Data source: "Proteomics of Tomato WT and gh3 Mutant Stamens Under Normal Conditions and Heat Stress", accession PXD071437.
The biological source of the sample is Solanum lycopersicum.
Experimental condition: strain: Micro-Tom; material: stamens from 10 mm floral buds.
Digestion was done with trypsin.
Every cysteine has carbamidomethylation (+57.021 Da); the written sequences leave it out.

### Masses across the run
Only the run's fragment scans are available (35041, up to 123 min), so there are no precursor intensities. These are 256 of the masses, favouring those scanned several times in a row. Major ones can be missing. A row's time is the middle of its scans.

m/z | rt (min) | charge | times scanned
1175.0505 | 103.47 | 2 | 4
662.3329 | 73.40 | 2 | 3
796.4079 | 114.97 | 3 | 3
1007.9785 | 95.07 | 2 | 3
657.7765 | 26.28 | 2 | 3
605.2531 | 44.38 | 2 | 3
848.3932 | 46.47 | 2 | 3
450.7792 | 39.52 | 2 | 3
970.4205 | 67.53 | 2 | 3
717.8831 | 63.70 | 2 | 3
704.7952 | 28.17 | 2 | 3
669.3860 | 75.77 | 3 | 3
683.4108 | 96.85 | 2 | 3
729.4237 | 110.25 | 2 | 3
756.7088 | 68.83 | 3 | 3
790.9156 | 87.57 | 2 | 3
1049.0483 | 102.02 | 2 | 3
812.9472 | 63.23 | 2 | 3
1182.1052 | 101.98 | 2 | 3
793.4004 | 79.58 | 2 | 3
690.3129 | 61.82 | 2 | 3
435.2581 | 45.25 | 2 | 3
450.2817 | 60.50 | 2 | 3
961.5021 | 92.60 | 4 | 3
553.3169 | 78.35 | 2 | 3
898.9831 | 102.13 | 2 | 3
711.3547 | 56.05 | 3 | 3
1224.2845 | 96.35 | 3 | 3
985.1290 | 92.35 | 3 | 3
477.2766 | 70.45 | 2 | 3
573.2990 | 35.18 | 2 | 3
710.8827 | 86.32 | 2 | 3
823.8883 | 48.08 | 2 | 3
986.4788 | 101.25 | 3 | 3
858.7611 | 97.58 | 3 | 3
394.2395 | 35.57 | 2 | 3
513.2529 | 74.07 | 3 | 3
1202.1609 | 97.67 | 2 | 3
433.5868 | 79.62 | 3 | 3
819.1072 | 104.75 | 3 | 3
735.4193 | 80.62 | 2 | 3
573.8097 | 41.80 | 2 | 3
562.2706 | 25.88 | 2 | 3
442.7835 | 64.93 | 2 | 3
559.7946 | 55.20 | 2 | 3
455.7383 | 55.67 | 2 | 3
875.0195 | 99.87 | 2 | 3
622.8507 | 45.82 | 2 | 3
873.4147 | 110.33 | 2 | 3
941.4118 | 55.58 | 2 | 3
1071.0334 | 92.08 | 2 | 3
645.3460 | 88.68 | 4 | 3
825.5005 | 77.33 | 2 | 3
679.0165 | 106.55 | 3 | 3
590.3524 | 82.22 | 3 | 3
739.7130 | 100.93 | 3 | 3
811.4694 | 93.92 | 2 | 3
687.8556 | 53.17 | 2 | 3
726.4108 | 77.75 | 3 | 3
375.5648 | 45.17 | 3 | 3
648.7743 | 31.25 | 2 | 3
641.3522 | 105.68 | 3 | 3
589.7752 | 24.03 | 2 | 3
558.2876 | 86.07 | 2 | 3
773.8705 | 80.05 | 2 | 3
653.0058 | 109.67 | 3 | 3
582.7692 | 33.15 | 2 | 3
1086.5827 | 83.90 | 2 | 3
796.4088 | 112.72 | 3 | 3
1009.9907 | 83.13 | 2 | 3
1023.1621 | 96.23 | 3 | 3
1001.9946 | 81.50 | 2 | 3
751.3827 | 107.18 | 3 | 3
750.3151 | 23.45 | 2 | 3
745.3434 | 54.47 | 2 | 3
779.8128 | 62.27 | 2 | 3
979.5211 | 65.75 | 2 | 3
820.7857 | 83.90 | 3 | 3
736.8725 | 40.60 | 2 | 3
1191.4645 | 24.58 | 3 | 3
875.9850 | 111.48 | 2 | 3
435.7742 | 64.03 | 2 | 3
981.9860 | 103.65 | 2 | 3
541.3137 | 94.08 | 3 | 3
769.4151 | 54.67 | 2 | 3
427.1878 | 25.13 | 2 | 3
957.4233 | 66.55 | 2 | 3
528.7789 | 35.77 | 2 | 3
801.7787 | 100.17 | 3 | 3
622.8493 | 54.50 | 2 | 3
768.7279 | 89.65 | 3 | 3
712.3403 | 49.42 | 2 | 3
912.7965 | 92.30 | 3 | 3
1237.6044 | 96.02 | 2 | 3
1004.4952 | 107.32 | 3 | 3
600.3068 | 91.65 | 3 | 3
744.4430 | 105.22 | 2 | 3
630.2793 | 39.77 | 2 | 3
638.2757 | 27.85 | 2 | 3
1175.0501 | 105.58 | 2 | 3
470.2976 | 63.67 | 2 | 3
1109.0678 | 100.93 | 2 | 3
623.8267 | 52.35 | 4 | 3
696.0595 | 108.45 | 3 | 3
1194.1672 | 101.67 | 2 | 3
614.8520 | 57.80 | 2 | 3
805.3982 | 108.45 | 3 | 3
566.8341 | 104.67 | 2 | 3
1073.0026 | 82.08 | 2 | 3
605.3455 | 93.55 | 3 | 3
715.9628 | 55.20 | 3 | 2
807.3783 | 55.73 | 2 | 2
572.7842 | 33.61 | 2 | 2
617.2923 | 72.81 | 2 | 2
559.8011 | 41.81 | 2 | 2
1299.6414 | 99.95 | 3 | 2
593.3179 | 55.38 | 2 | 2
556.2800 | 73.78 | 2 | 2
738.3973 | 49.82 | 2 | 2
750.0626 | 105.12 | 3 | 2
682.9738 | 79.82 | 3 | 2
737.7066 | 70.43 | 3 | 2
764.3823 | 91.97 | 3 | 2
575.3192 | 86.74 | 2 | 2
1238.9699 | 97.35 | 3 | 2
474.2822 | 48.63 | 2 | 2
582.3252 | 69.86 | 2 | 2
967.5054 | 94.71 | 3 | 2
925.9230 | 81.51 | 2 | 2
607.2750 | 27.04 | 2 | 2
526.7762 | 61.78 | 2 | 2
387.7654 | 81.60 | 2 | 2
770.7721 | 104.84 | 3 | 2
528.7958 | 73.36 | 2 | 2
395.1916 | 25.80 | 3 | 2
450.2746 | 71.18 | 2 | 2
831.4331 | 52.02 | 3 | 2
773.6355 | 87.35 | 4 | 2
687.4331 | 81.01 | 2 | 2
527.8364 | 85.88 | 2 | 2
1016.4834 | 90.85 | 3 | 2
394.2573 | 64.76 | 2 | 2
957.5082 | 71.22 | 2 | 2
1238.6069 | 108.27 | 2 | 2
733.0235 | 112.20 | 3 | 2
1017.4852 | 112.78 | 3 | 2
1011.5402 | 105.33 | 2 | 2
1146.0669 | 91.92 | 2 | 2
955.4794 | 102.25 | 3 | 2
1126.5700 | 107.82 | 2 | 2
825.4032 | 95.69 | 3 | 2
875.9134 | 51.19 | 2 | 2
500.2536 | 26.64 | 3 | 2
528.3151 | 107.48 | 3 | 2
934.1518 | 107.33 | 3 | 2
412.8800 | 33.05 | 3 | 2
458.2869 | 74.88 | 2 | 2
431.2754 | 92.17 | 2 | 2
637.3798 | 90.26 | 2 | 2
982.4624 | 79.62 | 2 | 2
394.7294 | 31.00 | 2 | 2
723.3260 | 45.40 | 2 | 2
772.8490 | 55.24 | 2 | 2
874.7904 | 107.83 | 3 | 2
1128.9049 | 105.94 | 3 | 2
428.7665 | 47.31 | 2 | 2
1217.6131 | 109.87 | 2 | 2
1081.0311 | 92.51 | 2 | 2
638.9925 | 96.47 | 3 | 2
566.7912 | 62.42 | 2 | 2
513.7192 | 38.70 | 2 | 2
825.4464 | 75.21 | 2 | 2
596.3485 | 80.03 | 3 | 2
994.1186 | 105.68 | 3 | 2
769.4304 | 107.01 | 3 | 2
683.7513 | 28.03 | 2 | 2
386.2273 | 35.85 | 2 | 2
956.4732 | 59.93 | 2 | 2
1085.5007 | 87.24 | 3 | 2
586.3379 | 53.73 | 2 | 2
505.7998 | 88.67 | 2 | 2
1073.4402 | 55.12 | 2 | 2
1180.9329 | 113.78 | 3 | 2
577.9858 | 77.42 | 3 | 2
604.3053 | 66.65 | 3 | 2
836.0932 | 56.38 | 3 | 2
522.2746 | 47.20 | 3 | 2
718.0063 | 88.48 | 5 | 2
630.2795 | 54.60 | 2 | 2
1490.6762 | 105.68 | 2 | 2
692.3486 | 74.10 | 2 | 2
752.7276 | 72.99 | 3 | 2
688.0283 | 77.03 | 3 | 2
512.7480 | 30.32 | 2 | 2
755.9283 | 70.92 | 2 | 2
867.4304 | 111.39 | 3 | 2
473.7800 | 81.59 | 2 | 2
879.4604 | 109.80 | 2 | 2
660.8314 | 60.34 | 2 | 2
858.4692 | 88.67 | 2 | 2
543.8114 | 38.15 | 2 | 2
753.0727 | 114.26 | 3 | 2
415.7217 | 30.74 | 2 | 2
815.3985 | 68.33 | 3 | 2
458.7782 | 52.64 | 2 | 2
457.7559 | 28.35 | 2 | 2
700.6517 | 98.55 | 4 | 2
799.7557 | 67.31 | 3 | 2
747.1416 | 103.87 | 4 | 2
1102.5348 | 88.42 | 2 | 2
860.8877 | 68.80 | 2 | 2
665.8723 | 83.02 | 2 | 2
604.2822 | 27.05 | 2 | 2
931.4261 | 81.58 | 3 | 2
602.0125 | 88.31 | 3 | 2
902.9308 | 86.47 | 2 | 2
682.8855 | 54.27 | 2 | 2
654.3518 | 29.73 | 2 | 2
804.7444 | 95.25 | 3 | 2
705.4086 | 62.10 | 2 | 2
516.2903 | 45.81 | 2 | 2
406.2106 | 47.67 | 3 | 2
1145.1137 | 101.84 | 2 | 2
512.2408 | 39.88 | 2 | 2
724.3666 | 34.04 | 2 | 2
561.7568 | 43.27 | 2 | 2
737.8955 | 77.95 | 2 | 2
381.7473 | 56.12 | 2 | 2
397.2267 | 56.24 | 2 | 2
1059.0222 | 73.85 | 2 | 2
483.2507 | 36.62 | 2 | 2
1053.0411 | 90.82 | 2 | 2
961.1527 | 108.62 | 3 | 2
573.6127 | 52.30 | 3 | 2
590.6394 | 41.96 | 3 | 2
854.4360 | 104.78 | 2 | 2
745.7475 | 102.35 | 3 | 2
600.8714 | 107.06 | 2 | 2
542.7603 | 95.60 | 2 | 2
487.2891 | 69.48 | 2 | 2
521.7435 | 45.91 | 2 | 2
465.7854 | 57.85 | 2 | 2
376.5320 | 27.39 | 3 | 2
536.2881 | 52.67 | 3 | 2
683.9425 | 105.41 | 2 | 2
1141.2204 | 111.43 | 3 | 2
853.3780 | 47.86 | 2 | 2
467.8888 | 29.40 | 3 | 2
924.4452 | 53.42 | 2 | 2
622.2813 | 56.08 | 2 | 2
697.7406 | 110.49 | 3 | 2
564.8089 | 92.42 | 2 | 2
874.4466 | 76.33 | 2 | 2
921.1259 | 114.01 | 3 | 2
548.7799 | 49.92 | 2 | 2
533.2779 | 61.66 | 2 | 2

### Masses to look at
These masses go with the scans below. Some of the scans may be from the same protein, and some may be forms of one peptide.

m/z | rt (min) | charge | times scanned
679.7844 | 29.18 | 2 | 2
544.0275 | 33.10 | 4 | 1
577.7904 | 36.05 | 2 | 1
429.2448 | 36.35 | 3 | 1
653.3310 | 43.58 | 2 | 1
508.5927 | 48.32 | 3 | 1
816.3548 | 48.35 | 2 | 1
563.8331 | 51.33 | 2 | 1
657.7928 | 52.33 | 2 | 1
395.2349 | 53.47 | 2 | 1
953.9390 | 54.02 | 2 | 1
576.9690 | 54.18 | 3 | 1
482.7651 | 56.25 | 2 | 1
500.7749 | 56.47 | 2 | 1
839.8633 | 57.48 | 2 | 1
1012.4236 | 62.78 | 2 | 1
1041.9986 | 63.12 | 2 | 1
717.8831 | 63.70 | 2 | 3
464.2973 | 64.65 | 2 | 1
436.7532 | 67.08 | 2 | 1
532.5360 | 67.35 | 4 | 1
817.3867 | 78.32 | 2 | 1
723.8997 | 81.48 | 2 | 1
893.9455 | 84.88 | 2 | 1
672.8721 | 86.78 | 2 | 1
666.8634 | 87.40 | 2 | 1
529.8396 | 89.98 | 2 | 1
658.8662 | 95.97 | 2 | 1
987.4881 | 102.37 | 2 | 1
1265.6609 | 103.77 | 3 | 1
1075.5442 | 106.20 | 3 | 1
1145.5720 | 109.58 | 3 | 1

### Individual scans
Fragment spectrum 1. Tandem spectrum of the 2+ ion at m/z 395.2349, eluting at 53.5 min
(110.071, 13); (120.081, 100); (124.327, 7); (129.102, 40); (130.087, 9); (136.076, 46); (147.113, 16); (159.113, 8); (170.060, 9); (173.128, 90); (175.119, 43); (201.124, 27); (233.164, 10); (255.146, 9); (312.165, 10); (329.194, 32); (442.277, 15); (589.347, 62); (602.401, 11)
What each peak is:
175.119,y1
329.194,y3
442.277,y4
589.347,y5
201.124,b2
255.146,y2-NH3
312.165,y3-NH3
173.128,a2
120.081,immonium F
Putative peptide: SIFIGPR 0.95

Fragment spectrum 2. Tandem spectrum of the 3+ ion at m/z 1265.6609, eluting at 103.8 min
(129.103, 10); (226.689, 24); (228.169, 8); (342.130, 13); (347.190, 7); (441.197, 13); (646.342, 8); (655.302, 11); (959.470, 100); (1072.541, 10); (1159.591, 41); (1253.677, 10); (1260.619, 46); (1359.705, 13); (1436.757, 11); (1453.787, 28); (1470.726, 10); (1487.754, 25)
What each peak is:
347.190,y3
646.342,y6
959.470,y9
1072.541,y10
1159.591,y11
1260.619,y12
1359.705,y13
1487.754,y14
228.169,b2
1253.677,b12
1453.787,b14
129.103,y1-H2O
1470.726,y14-NH3
1436.757,b14-NH3
342.130,int(PDE)
441.197,int(PDEV)
Putative peptide: VKPEEAVQATLSSLPDEVVDTVQVTSLPSEDALAEK 0.90

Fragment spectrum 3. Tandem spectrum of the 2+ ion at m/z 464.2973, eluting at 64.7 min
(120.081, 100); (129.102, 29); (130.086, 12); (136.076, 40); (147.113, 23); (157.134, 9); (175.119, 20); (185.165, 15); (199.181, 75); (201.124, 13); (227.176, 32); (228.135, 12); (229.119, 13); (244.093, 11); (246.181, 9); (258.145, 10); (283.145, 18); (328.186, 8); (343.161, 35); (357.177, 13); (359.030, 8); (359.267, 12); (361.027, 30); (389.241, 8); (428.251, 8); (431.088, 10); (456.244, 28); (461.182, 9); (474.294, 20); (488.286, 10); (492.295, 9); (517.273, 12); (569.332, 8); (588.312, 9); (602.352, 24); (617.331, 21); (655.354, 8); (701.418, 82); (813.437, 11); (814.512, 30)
What each peak is:
147.113,y1
246.181,y2
359.267,y3
474.294,y4
602.352,y5
701.418,y6
814.512,y7
227.176,b2
569.332,b5
129.102,y1-H2O
130.086,y1-NH3
199.181,a2
328.186,int(DLV)
343.161,int(VQD)
357.177,int(QDL)
456.244,int(LVQD)
Putative peptide: ILVQDLVK 0.99

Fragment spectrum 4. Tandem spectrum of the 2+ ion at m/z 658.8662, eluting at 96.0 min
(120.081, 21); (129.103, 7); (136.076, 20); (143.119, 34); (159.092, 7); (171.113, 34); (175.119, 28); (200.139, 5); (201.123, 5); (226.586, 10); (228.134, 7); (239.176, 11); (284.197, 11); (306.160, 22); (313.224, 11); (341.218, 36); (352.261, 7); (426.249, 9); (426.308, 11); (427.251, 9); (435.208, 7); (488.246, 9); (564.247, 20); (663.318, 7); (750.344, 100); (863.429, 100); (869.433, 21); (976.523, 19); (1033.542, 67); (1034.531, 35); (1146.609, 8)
What each peak is:
175.119,y1
306.160,y2
435.208,y3
564.247,y4
663.318,y5
750.344,y6
863.429,y7
976.523,y8
1033.542,y9
1146.609,y10
171.113,b2
284.197,b3
341.218,b4
143.119,a2
313.224,a4
201.123,int(LS)
Putative peptide: GLLGLLSVEEMR 0.99

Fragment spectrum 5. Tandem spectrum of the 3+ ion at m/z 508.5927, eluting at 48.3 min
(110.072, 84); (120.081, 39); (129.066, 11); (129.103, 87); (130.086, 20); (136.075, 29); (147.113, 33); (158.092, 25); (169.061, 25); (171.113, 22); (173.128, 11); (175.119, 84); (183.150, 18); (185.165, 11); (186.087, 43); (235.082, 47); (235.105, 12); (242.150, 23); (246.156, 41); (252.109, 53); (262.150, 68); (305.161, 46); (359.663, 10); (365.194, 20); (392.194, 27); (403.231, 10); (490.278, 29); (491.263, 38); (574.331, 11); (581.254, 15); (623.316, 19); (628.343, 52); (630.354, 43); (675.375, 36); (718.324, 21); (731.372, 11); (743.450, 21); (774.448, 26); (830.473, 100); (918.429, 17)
What each peak is:
147.113,y1
581.254,y5
718.324,y6
359.663,y6++
918.429,y8
252.109,b2
365.194,b3
129.103,y1-H2O
130.086,y1-NH3
235.082,b2-NH3
110.072,immonium H
Putative peptide: NHILQSLHEMSSK 0.99

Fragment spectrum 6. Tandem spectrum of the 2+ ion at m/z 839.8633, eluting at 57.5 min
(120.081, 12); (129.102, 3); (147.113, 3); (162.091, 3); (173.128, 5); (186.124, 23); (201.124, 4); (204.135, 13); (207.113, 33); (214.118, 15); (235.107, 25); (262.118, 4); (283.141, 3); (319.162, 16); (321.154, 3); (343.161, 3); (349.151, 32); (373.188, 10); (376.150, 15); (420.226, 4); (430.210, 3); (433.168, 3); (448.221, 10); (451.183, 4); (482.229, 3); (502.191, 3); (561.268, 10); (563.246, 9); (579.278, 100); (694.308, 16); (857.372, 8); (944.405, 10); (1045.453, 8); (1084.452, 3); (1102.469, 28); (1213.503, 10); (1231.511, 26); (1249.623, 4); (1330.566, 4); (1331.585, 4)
What each peak is:
147.113,y1
204.135,y2
319.162,y3
482.229,y4
579.278,y5
694.308,y6
857.372,y7
944.405,y8
1045.453,y9
1102.469,y10
1231.511,y11
1330.566,y12
235.107,b2
349.151,b3
448.221,b4
129.102,y1-H2O
186.124,y2-H2O
561.268,y5-H2O
1084.452,y10-H2O
1213.503,y11-H2O
430.210,b4-H2O
207.113,a2
321.154,a3
420.226,a4
214.118,int(NV)
262.118,int(FN)
343.161,int(NVE)
376.150,int(YDP)
120.081,immonium F
Putative peptide: SFNVEGTSYDPYDGK 0.99

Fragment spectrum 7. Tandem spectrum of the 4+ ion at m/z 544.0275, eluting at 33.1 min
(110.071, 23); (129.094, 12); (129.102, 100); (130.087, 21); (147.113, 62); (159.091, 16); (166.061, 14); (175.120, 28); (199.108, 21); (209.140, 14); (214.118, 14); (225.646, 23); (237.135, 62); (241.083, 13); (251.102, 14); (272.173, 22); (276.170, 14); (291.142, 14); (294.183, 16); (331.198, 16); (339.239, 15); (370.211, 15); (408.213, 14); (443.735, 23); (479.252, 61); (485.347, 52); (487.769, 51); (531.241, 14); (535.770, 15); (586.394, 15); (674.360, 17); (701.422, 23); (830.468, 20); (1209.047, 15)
What each peak is:
147.113,y1
485.347,y4
586.394,y5
701.422,y6
830.468,y7
237.135,b2
408.213,b7++
443.735,b8++
479.252,b9++
129.102,y1-H2O
130.087,y1-NH3
535.770,y9-H2O++
209.140,a2
199.108,int(TP)
339.239,int(PLK)
110.071,immonium H
Putative peptide: VHAQIHEAAQEEEDTPLKK 0.99

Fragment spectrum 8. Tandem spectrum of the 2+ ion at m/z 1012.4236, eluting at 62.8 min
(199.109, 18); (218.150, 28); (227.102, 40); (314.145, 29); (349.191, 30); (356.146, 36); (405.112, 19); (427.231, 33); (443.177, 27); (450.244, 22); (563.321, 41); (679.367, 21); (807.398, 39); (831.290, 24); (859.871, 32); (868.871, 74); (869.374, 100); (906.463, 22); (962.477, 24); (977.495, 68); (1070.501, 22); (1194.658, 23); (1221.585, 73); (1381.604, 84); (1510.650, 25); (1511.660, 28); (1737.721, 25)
What each peak is:
218.150,y2
349.191,y3
450.244,y4
563.321,y5
807.398,y7
906.463,y8
977.495,y9
1221.585,y11
1381.604,y12
1510.650,y13
868.871,y15++
859.871,y15-H2O++
199.109,int(PE-CO)
227.102,int(PE)
356.146,int(PEE)
405.112,int(ECD)
443.177,int(SPEE)
869.374,y15++ isotope
1511.660,y13 isotope
Putative peptide: EASPEECDEAVEDLTMAK 0.99

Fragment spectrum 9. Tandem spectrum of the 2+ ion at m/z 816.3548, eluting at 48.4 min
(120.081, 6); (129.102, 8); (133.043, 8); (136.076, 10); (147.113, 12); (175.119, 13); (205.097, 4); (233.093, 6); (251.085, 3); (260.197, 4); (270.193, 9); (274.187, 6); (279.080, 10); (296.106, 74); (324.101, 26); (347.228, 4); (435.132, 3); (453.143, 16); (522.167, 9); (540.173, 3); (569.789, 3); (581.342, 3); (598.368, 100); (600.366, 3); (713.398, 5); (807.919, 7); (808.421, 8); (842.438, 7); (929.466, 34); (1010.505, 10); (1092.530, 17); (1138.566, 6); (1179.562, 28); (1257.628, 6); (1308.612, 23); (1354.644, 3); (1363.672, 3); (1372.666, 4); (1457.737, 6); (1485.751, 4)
What each peak is:
175.119,y1
274.187,y2
598.368,y5
713.398,y6
842.438,y7
929.466,y8
1092.530,y9
1179.562,y10
1308.612,y11
324.101,b2
453.143,b3
540.173,b4
581.342,y5-NH3
435.132,b3-H2O
522.167,b4-H2O
133.043,a1
296.106,a2
136.076,immonium Y
Putative peptide: CYESYSEDPNIVR 0.99

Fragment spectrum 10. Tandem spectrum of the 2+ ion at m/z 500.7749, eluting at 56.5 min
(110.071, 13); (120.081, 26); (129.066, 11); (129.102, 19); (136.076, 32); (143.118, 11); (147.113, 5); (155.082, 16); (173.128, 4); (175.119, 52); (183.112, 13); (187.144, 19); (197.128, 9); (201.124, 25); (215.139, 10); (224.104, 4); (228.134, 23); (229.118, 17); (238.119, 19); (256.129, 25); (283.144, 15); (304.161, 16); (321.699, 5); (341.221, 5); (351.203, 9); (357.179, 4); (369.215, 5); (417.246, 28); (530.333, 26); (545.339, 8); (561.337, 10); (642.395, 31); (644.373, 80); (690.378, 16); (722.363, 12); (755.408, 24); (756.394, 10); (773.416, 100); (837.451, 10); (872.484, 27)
What each peak is:
175.119,y1
304.161,y2
417.246,y3
530.333,y4
644.373,y5
773.416,y6
872.484,y7
129.066,b2
228.134,b3
357.179,b4
755.408,y6-H2O
756.394,y6-NH3
201.124,int(VE-CO)
229.118,int(VE)
341.221,int(NLL)
Putative peptide: GAVENLLER 0.99

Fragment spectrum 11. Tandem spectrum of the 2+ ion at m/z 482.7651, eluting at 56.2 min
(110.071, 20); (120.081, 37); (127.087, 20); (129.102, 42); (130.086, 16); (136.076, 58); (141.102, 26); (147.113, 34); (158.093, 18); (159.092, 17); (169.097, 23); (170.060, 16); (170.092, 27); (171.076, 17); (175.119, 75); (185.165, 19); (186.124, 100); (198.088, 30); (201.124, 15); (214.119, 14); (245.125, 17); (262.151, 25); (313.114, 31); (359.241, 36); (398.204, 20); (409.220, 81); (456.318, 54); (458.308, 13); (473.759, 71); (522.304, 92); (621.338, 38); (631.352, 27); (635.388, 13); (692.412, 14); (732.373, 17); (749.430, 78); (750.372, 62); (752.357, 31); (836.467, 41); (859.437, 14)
What each peak is:
175.119,y1
262.151,y2
409.220,y3
522.304,y4
635.388,y5
692.412,y6
749.430,y7
836.467,y8
158.093,y1-NH3
198.088,b2-H2O
313.114,b4-NH3
245.125,a3
473.759,parent-H2O++
120.081,immonium F
Putative peptide: QSGGLLFSR 0.99

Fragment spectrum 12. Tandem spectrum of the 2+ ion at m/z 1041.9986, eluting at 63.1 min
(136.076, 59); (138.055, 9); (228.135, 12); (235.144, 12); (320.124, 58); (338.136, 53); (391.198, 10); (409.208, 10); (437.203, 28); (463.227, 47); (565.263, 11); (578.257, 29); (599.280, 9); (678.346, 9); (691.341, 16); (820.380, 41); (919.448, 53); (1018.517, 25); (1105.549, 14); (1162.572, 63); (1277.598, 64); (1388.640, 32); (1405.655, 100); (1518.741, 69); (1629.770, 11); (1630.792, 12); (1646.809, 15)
What each peak is:
463.227,y4
578.257,y5
691.341,y6
820.380,y7
919.448,y8
1018.517,y9
1105.549,y10
1162.572,y11
1277.598,y12
1405.655,y13
1518.741,y14
1646.809,y15
338.136,b3
437.203,b4
565.263,b5
678.346,b6
1388.640,y13-NH3
1629.770,y15-NH3
320.124,b3-H2O
409.208,a4
228.135,int(VQ)
391.198,int(YVQ)
136.076,immonium Y
Putative peptide: SSYVQLQDGSVVELDNSSR 0.99

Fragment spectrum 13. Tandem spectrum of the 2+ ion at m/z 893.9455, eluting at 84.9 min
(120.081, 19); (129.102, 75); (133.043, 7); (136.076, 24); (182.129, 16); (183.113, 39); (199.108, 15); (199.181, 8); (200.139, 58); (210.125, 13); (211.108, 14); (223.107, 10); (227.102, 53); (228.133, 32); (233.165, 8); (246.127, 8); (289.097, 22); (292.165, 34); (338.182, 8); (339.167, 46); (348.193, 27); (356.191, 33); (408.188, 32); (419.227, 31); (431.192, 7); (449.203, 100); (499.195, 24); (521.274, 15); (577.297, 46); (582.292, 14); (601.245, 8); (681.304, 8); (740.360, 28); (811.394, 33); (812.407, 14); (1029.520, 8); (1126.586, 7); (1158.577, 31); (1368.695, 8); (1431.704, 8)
What each peak is:
223.107,y2
449.203,y4
577.297,y5
740.360,y6
811.394,y7
1158.577,y10
1431.704,y12
228.133,b2
356.191,b3
431.192,y4-H2O
210.125,b2-H2O
211.108,b2-NH3
338.182,b3-H2O
339.167,b3-NH3
499.195,b4-NH3
1029.520,b9-H2O
200.139,a2
199.108,int(PE-CO)
227.102,int(PE)
289.097,int(QC)
292.165,int(YK)
348.193,int(ISF)
419.227,int(SFIA)
120.081,immonium F
133.043,immonium C(cam)
136.076,immonium Y
Putative peptide: QVQCISFIAYKPEGF 0.99

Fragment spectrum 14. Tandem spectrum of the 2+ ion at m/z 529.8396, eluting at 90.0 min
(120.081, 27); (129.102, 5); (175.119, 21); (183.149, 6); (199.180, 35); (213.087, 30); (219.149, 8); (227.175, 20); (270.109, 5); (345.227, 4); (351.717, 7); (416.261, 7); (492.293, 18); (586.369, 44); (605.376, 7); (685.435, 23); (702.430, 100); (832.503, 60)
What each peak is:
175.119,y1
345.227,y3
416.261,y4
586.369,y6
685.435,y7
832.503,y8
227.175,b2
199.180,a2
120.081,immonium F
Putative peptide: LIFVGLAGIR 0.99

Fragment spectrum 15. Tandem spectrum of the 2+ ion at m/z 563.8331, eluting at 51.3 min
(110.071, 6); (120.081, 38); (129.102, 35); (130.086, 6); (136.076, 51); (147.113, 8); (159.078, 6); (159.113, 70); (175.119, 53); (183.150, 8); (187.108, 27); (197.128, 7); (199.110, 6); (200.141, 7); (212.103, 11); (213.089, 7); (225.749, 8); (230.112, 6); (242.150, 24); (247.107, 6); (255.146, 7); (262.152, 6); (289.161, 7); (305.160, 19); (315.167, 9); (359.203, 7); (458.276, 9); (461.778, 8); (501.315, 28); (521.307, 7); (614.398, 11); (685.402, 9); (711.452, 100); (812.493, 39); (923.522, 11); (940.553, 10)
What each peak is:
175.119,y1
289.161,y2
501.315,y4
614.398,y5
711.452,y6
812.493,y7
940.553,y8
187.108,b2
315.167,b3
923.522,y8-NH3
461.778,y8-H2O++
159.113,a2
199.110,int(TP)
212.103,int(QT-H2O)
230.112,int(QT)
Putative peptide: SVQTPILVNR 0.99

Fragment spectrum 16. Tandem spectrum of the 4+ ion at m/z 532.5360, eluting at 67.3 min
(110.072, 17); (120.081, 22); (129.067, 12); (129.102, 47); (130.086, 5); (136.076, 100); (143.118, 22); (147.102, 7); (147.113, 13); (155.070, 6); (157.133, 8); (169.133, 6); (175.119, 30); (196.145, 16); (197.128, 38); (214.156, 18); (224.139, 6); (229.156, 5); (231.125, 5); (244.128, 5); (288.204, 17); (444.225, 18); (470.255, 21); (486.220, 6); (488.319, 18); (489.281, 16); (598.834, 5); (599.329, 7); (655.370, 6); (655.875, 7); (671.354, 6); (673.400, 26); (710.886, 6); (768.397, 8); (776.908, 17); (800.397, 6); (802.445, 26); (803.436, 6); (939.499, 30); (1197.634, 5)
What each peak is:
175.119,y1
288.204,y2
488.319,y4
673.400,y6
802.445,y7
939.499,y8
470.255,y8++
655.370,y11++
776.908,y13++
710.886,y12-H2O++
768.397,y13-NH3++
224.139,b2-H2O
444.225,b4-H2O
671.354,b6-H2O
800.397,b7-H2O
214.156,a2
486.220,int(NELE)
110.072,immonium H
136.076,immonium Y
655.875,y11++ isotope
Putative peptide: QIYGLNELEKHEGQSILR 0.99

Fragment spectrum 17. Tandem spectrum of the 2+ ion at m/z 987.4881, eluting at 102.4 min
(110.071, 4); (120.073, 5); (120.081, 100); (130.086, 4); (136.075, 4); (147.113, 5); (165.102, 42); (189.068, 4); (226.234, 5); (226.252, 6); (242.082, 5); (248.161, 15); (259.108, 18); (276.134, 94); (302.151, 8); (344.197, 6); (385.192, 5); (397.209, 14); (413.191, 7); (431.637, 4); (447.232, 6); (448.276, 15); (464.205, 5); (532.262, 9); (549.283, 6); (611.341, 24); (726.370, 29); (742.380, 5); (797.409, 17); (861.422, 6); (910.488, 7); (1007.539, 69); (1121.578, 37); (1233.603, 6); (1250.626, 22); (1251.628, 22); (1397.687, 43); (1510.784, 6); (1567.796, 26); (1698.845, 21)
What each peak is:
147.113,y1
248.161,y2
448.276,y4
611.341,y5
726.370,y6
797.409,y7
910.488,y8
1007.539,y9
1121.578,y10
1250.626,y11
1397.687,y12
1510.784,y13
1567.796,y14
1698.845,y15
276.134,b2
130.086,y1-NH3
447.232,y8-NH3++
1233.603,y11-NH3
259.108,b2-NH3
189.068,int(MG)
302.151,int(MGL)
397.209,int(PLAD)
120.081,immonium F
136.075,immonium Y
1251.628,y11 isotope
Putative peptide: FQMGLFENPLADYSLTK 0.99

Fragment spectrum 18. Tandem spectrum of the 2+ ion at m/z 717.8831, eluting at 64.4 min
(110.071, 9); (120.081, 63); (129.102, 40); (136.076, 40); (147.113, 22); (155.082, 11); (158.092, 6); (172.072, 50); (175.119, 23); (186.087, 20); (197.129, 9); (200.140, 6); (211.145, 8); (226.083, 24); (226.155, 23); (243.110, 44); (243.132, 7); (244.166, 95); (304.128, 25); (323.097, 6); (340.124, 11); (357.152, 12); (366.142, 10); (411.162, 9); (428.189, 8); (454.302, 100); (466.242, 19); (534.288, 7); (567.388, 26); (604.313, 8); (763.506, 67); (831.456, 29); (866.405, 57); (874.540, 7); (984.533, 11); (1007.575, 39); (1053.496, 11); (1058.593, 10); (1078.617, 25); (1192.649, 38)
What each peak is:
147.113,y1
244.166,y2
454.302,y4
567.388,y5
763.506,y7
1007.575,y9
1078.617,y10
1192.649,y11
172.072,b2
243.110,b3
357.152,b4
428.189,b5
129.102,y1-H2O
226.155,y2-H2O
874.540,y8-H2O
226.083,b3-NH3
340.124,b4-NH3
411.162,b5-NH3
158.092,int(AN-CO)
186.087,int(AN)
197.129,int(PV)
211.145,int(LP)
Putative peptide: NGANADEPVLPLPK 0.99

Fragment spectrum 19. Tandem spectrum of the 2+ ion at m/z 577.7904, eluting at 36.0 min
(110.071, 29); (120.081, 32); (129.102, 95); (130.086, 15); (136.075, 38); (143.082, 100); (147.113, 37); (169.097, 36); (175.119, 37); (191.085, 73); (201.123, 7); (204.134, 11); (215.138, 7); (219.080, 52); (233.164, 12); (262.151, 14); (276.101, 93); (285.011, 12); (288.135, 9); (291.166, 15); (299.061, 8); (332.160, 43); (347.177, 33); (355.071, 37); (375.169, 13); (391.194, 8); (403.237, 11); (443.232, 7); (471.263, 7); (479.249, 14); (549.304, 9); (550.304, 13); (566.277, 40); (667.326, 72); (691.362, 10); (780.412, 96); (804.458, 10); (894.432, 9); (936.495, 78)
What each peak is:
147.113,y1
204.134,y2
291.166,y3
479.249,y5
566.277,y6
667.326,y7
780.412,y8
936.495,y10
219.080,b2
276.101,b3
375.169,b4
129.102,y1-H2O
130.086,y1-NH3
191.085,a2
347.177,a4
215.138,int(IT)
288.135,int(MGV)
Putative peptide: SMGVITSSTSGK 0.99

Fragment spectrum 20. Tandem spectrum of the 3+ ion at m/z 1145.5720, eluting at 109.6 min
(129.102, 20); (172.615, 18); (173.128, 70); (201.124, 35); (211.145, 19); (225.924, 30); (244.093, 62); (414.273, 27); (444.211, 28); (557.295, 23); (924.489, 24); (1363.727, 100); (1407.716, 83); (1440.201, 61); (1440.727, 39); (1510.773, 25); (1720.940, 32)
What each peak is:
414.273,y4
1363.727,y13
1720.940,y16
201.124,b2
444.211,b4
557.295,b5
173.128,a2
211.145,int(LP)
244.093,int(DQ)
Putative peptide: TVDQLPM[+15.9949]NVGDLHYDPLFPFGFGLTTEPVKA 0.60; or another sequence or form 0.40

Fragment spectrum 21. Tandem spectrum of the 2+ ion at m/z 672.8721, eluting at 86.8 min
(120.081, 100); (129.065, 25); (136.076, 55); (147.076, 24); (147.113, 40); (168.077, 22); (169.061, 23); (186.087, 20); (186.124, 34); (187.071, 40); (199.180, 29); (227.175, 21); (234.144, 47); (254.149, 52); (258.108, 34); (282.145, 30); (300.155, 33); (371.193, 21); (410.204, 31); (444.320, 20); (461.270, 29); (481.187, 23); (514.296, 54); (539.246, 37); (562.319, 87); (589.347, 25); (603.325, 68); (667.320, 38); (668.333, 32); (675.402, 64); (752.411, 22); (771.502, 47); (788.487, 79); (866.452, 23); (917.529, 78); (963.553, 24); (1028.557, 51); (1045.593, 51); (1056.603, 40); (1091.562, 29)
What each peak is:
147.113,y1
234.144,y2
461.270,y4
562.319,y5
675.402,y6
788.487,y7
917.529,y8
1045.593,y9
187.071,b2
300.155,b3
1028.557,y9-NH3
514.296,y9-H2O++
169.061,b2-H2O
282.145,b3-H2O
410.204,b4-H2O
539.246,b5-H2O
199.180,int(LI-CO)
227.175,int(LI)
258.108,int(QE)
371.193,int(IQE)
Putative peptide: EGIQELITNLSK 0.99

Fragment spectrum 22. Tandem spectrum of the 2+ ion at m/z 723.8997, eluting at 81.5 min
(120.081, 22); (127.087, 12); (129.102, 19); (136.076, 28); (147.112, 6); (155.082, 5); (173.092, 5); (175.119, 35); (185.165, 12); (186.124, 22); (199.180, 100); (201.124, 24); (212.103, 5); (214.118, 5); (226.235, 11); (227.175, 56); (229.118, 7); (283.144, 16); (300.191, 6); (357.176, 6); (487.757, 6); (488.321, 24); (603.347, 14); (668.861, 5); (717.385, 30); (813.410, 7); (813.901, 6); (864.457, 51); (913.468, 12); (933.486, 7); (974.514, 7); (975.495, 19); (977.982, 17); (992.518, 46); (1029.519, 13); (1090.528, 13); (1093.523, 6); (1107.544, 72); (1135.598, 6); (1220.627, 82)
What each peak is:
175.119,y1
488.321,y4
603.347,y5
717.385,y6
864.457,y7
992.518,y8
1107.544,y9
1220.627,y10
227.175,b2
974.514,y8-H2O
975.495,y8-NH3
487.757,y8-H2O++
199.180,a2
201.124,int(LD-CO)
229.118,int(LD)
357.176,int(LDQ)
120.081,immonium F
Putative peptide: LILDQFNDTLVR 0.99

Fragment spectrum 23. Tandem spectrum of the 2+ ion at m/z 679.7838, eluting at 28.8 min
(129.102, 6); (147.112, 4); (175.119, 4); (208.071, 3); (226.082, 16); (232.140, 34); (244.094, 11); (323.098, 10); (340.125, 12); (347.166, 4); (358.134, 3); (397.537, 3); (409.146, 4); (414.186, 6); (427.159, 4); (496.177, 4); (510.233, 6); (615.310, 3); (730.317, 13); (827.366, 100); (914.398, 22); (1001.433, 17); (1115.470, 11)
What each peak is:
175.119,y1
232.140,y2
347.166,y3
510.233,y4
730.317,y6
827.366,y7
414.186,y7++
914.398,y8
1001.433,y9
1115.470,y10
244.094,b2
358.134,b3
226.082,b2-H2O
340.125,b3-H2O
427.159,b4-H2O
Putative peptide: ENNSSPGYYDGR 0.99

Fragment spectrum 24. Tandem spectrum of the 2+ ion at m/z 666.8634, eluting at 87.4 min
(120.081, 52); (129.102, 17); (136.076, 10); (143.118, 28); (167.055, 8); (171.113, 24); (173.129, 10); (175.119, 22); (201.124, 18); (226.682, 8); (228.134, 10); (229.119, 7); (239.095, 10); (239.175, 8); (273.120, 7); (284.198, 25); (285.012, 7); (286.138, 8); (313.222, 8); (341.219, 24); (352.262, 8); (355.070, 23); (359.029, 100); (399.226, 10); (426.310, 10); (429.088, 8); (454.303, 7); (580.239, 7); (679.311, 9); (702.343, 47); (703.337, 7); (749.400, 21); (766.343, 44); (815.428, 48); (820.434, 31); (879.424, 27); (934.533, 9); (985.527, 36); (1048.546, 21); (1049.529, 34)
Against scan 4, the neutral mass is about 15.99 Da heavier. The peaks in common include that scan's b2, b3, b4 and y1. Moved by the same mass: that scan's y4 to 580.239, y5 to 679.311, y6 to 766.343, y7 to 879.424, y9 to 1049.529.
What each peak is:
175.119,y1
580.239,y4
679.311,y5
766.343,y6
879.424,y7
1049.529,y9
171.113,b2
284.198,b3
341.219,b4
454.303,b5
702.343,y6-CH4SO
815.428,y7-CH4SO
985.527,y9-CH4SO
143.118,a2
313.222,a4
426.310,a5
Putative peptide: GLLGLLSVEEM[+15.9949]R 0.99

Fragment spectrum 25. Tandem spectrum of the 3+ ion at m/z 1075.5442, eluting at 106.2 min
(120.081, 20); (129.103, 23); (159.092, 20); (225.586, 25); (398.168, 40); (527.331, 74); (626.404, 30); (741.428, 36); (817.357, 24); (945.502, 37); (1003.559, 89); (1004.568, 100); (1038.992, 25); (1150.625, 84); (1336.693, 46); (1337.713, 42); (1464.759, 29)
What each peak is:
527.331,y5
626.404,y6
741.428,y7
1003.559,y9
1150.625,y10
1336.693,y11
1464.759,y12
945.502,b9
398.168,int(PAND)
120.081,immonium F
159.092,immonium W
1004.568,y9 isotope
Putative peptide: GSEKPSIFVPANDPSSFQWFYVDVPAIAR 0.90

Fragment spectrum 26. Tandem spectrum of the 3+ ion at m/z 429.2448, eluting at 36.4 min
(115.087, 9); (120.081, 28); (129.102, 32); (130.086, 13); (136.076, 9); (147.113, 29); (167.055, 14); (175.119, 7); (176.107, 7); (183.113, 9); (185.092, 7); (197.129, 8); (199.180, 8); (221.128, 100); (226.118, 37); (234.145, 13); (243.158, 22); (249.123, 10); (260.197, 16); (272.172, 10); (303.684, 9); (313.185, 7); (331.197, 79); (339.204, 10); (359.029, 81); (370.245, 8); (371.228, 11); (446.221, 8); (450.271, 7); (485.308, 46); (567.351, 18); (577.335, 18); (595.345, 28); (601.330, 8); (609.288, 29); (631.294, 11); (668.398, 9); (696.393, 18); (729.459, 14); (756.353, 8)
What each peak is: -
Putative peptide: no peptide assigned

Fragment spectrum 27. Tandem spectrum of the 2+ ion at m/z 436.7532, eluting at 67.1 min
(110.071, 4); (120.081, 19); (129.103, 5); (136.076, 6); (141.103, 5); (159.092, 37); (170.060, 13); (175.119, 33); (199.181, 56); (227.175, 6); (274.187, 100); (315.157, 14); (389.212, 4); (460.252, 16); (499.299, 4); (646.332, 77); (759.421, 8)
What each peak is:
175.119,y1
274.187,y2
389.212,y3
460.252,y4
646.332,y5
759.421,y6
227.175,b2
315.157,y5-NH3++
199.181,a2
159.092,immonium W
Putative peptide: LLWADVR 0.99

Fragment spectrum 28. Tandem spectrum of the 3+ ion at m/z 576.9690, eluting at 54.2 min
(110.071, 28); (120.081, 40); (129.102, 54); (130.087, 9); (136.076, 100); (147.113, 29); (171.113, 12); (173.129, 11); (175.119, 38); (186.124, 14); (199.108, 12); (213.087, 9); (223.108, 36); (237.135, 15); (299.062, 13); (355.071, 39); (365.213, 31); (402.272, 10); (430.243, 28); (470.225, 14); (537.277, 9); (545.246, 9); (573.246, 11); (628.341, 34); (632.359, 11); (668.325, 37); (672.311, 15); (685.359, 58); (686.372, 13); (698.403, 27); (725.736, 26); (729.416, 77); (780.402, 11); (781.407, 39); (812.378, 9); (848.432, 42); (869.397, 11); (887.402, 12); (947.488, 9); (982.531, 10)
What each peak is:
147.113,y1
402.272,y4
632.359,y6
729.416,y7
365.213,y7++
573.246,b5
672.311,b6
887.402,b9
129.102,y1-H2O
130.087,y1-NH3
812.378,b8-H2O
869.397,b9-H2O
545.246,a5
470.225,int(PTEAA)
110.071,immonium H
136.076,immonium Y
Putative peptide: SGQHYVASGLPTEAALK 0.90

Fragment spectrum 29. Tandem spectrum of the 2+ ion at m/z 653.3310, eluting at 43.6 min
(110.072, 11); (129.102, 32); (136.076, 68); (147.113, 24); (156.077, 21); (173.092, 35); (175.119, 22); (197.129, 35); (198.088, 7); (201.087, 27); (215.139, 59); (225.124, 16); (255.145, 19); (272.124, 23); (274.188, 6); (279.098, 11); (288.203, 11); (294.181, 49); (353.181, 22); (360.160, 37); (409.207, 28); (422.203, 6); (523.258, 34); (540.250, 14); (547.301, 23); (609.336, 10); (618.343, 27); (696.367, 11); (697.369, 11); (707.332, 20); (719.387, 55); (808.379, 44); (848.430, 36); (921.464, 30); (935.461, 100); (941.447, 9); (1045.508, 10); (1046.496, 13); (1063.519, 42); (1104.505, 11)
What each peak is:
175.119,y1
288.203,y2
547.301,y4
618.343,y5
719.387,y6
848.430,y7
935.461,y8
1063.519,y9
1045.508,y9-H2O
1046.496,y9-NH3
523.258,y9-H2O++
225.124,b2-H2O
353.181,b3-H2O
215.139,a2
173.092,int(TA)
Putative peptide: EIQSETACVIR 0.90

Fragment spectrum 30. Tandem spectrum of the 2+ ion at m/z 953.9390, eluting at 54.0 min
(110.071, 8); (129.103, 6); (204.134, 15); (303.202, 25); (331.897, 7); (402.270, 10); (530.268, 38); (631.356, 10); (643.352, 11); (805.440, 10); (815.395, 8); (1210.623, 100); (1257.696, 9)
What each peak is:
530.268,y5
643.352,y6
815.395,y8
1210.623,y12
Putative peptide: SM[+15.9949]SEM[+15.9949]VPGLQGDIPSNGR 0.60; or another sequence or form 0.40

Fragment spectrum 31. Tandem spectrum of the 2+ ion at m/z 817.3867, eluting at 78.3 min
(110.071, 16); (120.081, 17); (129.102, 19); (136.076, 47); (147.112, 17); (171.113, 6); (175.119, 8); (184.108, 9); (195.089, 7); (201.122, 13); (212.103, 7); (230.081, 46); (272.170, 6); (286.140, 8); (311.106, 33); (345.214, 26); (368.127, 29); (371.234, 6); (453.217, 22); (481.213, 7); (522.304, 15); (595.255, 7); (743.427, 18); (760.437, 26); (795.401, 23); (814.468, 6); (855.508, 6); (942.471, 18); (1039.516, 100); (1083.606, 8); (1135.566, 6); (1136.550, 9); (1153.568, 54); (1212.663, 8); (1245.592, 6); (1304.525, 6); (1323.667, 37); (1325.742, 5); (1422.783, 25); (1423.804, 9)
What each peak is:
175.119,y1
522.304,y4
795.401,y7
942.471,y8
1039.516,y9
1153.568,y10
1323.667,y12
311.106,b2
368.127,b3
481.213,b4
595.255,b5
1135.566,y10-H2O
1136.550,y10-NH3
453.217,a4
171.113,int(GI)
184.108,int(NP-CO)
212.103,int(NP)
120.081,immonium F
136.076,immonium Y
Putative peptide: YM[+15.9949]GINPFGTDAYLR 0.99

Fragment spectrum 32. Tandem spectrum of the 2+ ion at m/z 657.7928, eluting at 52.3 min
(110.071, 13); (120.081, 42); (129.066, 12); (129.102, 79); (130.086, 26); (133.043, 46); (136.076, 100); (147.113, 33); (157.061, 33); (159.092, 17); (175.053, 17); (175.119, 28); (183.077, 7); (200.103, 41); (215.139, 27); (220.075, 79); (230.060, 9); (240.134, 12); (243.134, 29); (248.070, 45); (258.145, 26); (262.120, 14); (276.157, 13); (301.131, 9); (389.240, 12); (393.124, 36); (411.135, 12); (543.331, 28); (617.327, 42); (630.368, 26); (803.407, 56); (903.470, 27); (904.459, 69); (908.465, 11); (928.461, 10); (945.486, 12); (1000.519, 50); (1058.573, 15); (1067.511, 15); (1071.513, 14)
What each peak is:
147.113,y1
276.157,y2
389.240,y3
617.327,y5
803.407,y6
904.459,y7
1067.511,y8
248.070,b2
411.135,b3
129.102,y1-H2O
130.086,y1-NH3
258.145,y2-H2O
230.060,b2-H2O
393.124,b3-H2O
133.043,a1
220.075,a2
215.139,int(IE-CO)
243.134,int(IE)
301.131,int(WN)
136.076,immonium Y
159.092,immonium W
Putative peptide: CSYTWNNIEK 0.99

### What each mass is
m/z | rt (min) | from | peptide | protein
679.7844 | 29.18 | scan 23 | ENNSSPGYYDGR | RBCS1
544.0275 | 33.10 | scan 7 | VHAQIHEAAQEEEDTPLKK | P-type Ca(2+) transporter (A0A3Q7J1A8)
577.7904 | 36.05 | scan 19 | SMGVITSSTSGK | P-type Ca(2+) transporter (A0A3Q7J1A8)
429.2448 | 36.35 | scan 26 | unassigned | -
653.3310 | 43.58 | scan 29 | EIQSETACVIR | P-type Ca(2+) transporter (A0A3Q7J1A8)
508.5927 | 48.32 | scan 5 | NHILQSLHEMSSK | P-type Ca(2+) transporter (A0A3Q7J1A8)
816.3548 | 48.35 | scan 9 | CYESYSEDPNIVR | Uncharacterized protein (A0A3Q7G0T6)
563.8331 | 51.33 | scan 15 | SVQTPILVNR | SURF1-like protein (A0A3Q7FU06)
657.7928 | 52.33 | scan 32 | CSYTWNNIEK | P-type Ca(2+) transporter (A0A3Q7J1A8)
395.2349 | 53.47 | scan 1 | SIFIGPR | SURF1-like protein (A0A3Q7FU06)
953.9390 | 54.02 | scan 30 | SM[+15.9949]SEM[+15.9949]VPGLQGDIPSNGR (uncertain) | Uncharacterized protein (A0A3Q7G0T6), if the peptide is right
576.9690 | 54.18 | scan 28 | SGQHYVASGLPTEAALK | P-type Ca(2+) transporter (A0A3Q7J1A8)
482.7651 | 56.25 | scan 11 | QSGGLLFSR | P-type Ca(2+) transporter (A0A3Q7J1A8)
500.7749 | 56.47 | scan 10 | GAVENLLER | P-type Ca(2+) transporter (A0A3Q7J1A8)
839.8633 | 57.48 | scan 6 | SFNVEGTSYDPYDGK | P-type Ca(2+) transporter (A0A3Q7J1A8)
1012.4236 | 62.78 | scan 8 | EASPEECDEAVEDLTMAK | Mitochondrial proton/calcium exchanger protein (A0A3Q7IQT3)
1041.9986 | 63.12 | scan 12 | SSYVQLQDGSVVELDNSSR | P-type Ca(2+) transporter (A0A3Q7J1A8)
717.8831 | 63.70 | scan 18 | NGANADEPVLPLPK | Uncharacterized protein (A0A3Q7G0T6)
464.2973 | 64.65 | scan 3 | ILVQDLVK | Mitochondrial proton/calcium exchanger protein (A0A3Q7IQT3)
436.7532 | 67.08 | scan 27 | LLWADVR | Mitochondrial proton/calcium exchanger protein (A0A3Q7IQT3)
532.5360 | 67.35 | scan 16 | QIYGLNELEKHEGQSILR | P-type Ca(2+) transporter (A0A3Q7J1A8)
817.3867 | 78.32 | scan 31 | YM[+15.9949]GINPFGTDAYLR | Mitochondrial proton/calcium exchanger protein (A0A3Q7IQT3)
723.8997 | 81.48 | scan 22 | LILDQFNDTLVR | P-type Ca(2+) transporter (A0A3Q7J1A8)
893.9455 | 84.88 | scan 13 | QVQCISFIAYKPEGF | RBCS1
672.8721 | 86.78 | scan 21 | EGIQELITNLSK | Mitochondrial proton/calcium exchanger protein (A0A3Q7IQT3)
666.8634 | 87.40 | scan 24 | GLLGLLSVEEM[+15.9949]R | Mitochondrial proton/calcium exchanger protein (A0A3Q7IQT3)
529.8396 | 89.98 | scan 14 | LIFVGLAGIR | P-type Ca(2+) transporter (A0A3Q7J1A8)
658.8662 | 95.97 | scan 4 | GLLGLLSVEEMR | Mitochondrial proton/calcium exchanger protein (A0A3Q7IQT3)
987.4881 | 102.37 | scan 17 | FQMGLFENPLADYSLTK | Uncharacterized protein (A0A3Q7G0T6)
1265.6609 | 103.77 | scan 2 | VKPEEAVQATLSSLPDEVVDTVQVTSLPSEDALAEK | Mitochondrial proton/calcium exchanger protein (A0A3Q7IQT3)
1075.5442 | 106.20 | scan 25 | GSEKPSIFVPANDPSSFQWFYVDVPAIAR | SURF1-like protein (A0A3Q7FU06)
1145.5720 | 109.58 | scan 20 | TVDQLPM[+15.9949]NVGDLHYDPLFPFGFGLTTEPVKA (uncertain) | Uncharacterized protein (A0A3Q7G0T6), if the peptide is right

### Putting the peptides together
- Scans 1, 15 and 25: 3 peptides of SURF1-like protein (A0A3Q7FU06). These scans cover residues 163-169, 196-205 and 270-298 of its 370 residues.
- Scans 2, 3, 4, 8, 21, 24, 27 and 31: 7 peptides of Mitochondrial proton/calcium exchanger protein (LOC101252646, A0A3Q7IQT3). These scans cover residues 140-157, 225-231, 390-403, 441-452, 484-519, 715-726 and 732-739 of its 761 residues.
- Scans 5, 6, 7, 10, 11, 12, 14, 16, 19, 22, 28, 29 and 32: 13 peptides of P-type Ca(2+) transporter (LOC101257236, A0A3Q7J1A8). These scans cover residues 57-86, 147-157, 259-277, 411-425, 456-472, 498-507, 520-531, 538-578, 622-631 and 701-709 of its 1061 residues.
- Scans 9, 17 and 18: 3 peptides of Uncharacterized protein (A0A3Q7G0T6). These scans cover residues 87-99, 270-286 and 310-323 of its 519 residues. Scans 20 and 30 may belong here too.
- Scans 13 and 23: 2 peptides of Ribulose bisphosphate carboxylase small subunit, chloroplastic 1 (RBCS1, P08706). These scans cover residues 112-123 and 167-181 of its 181 residues.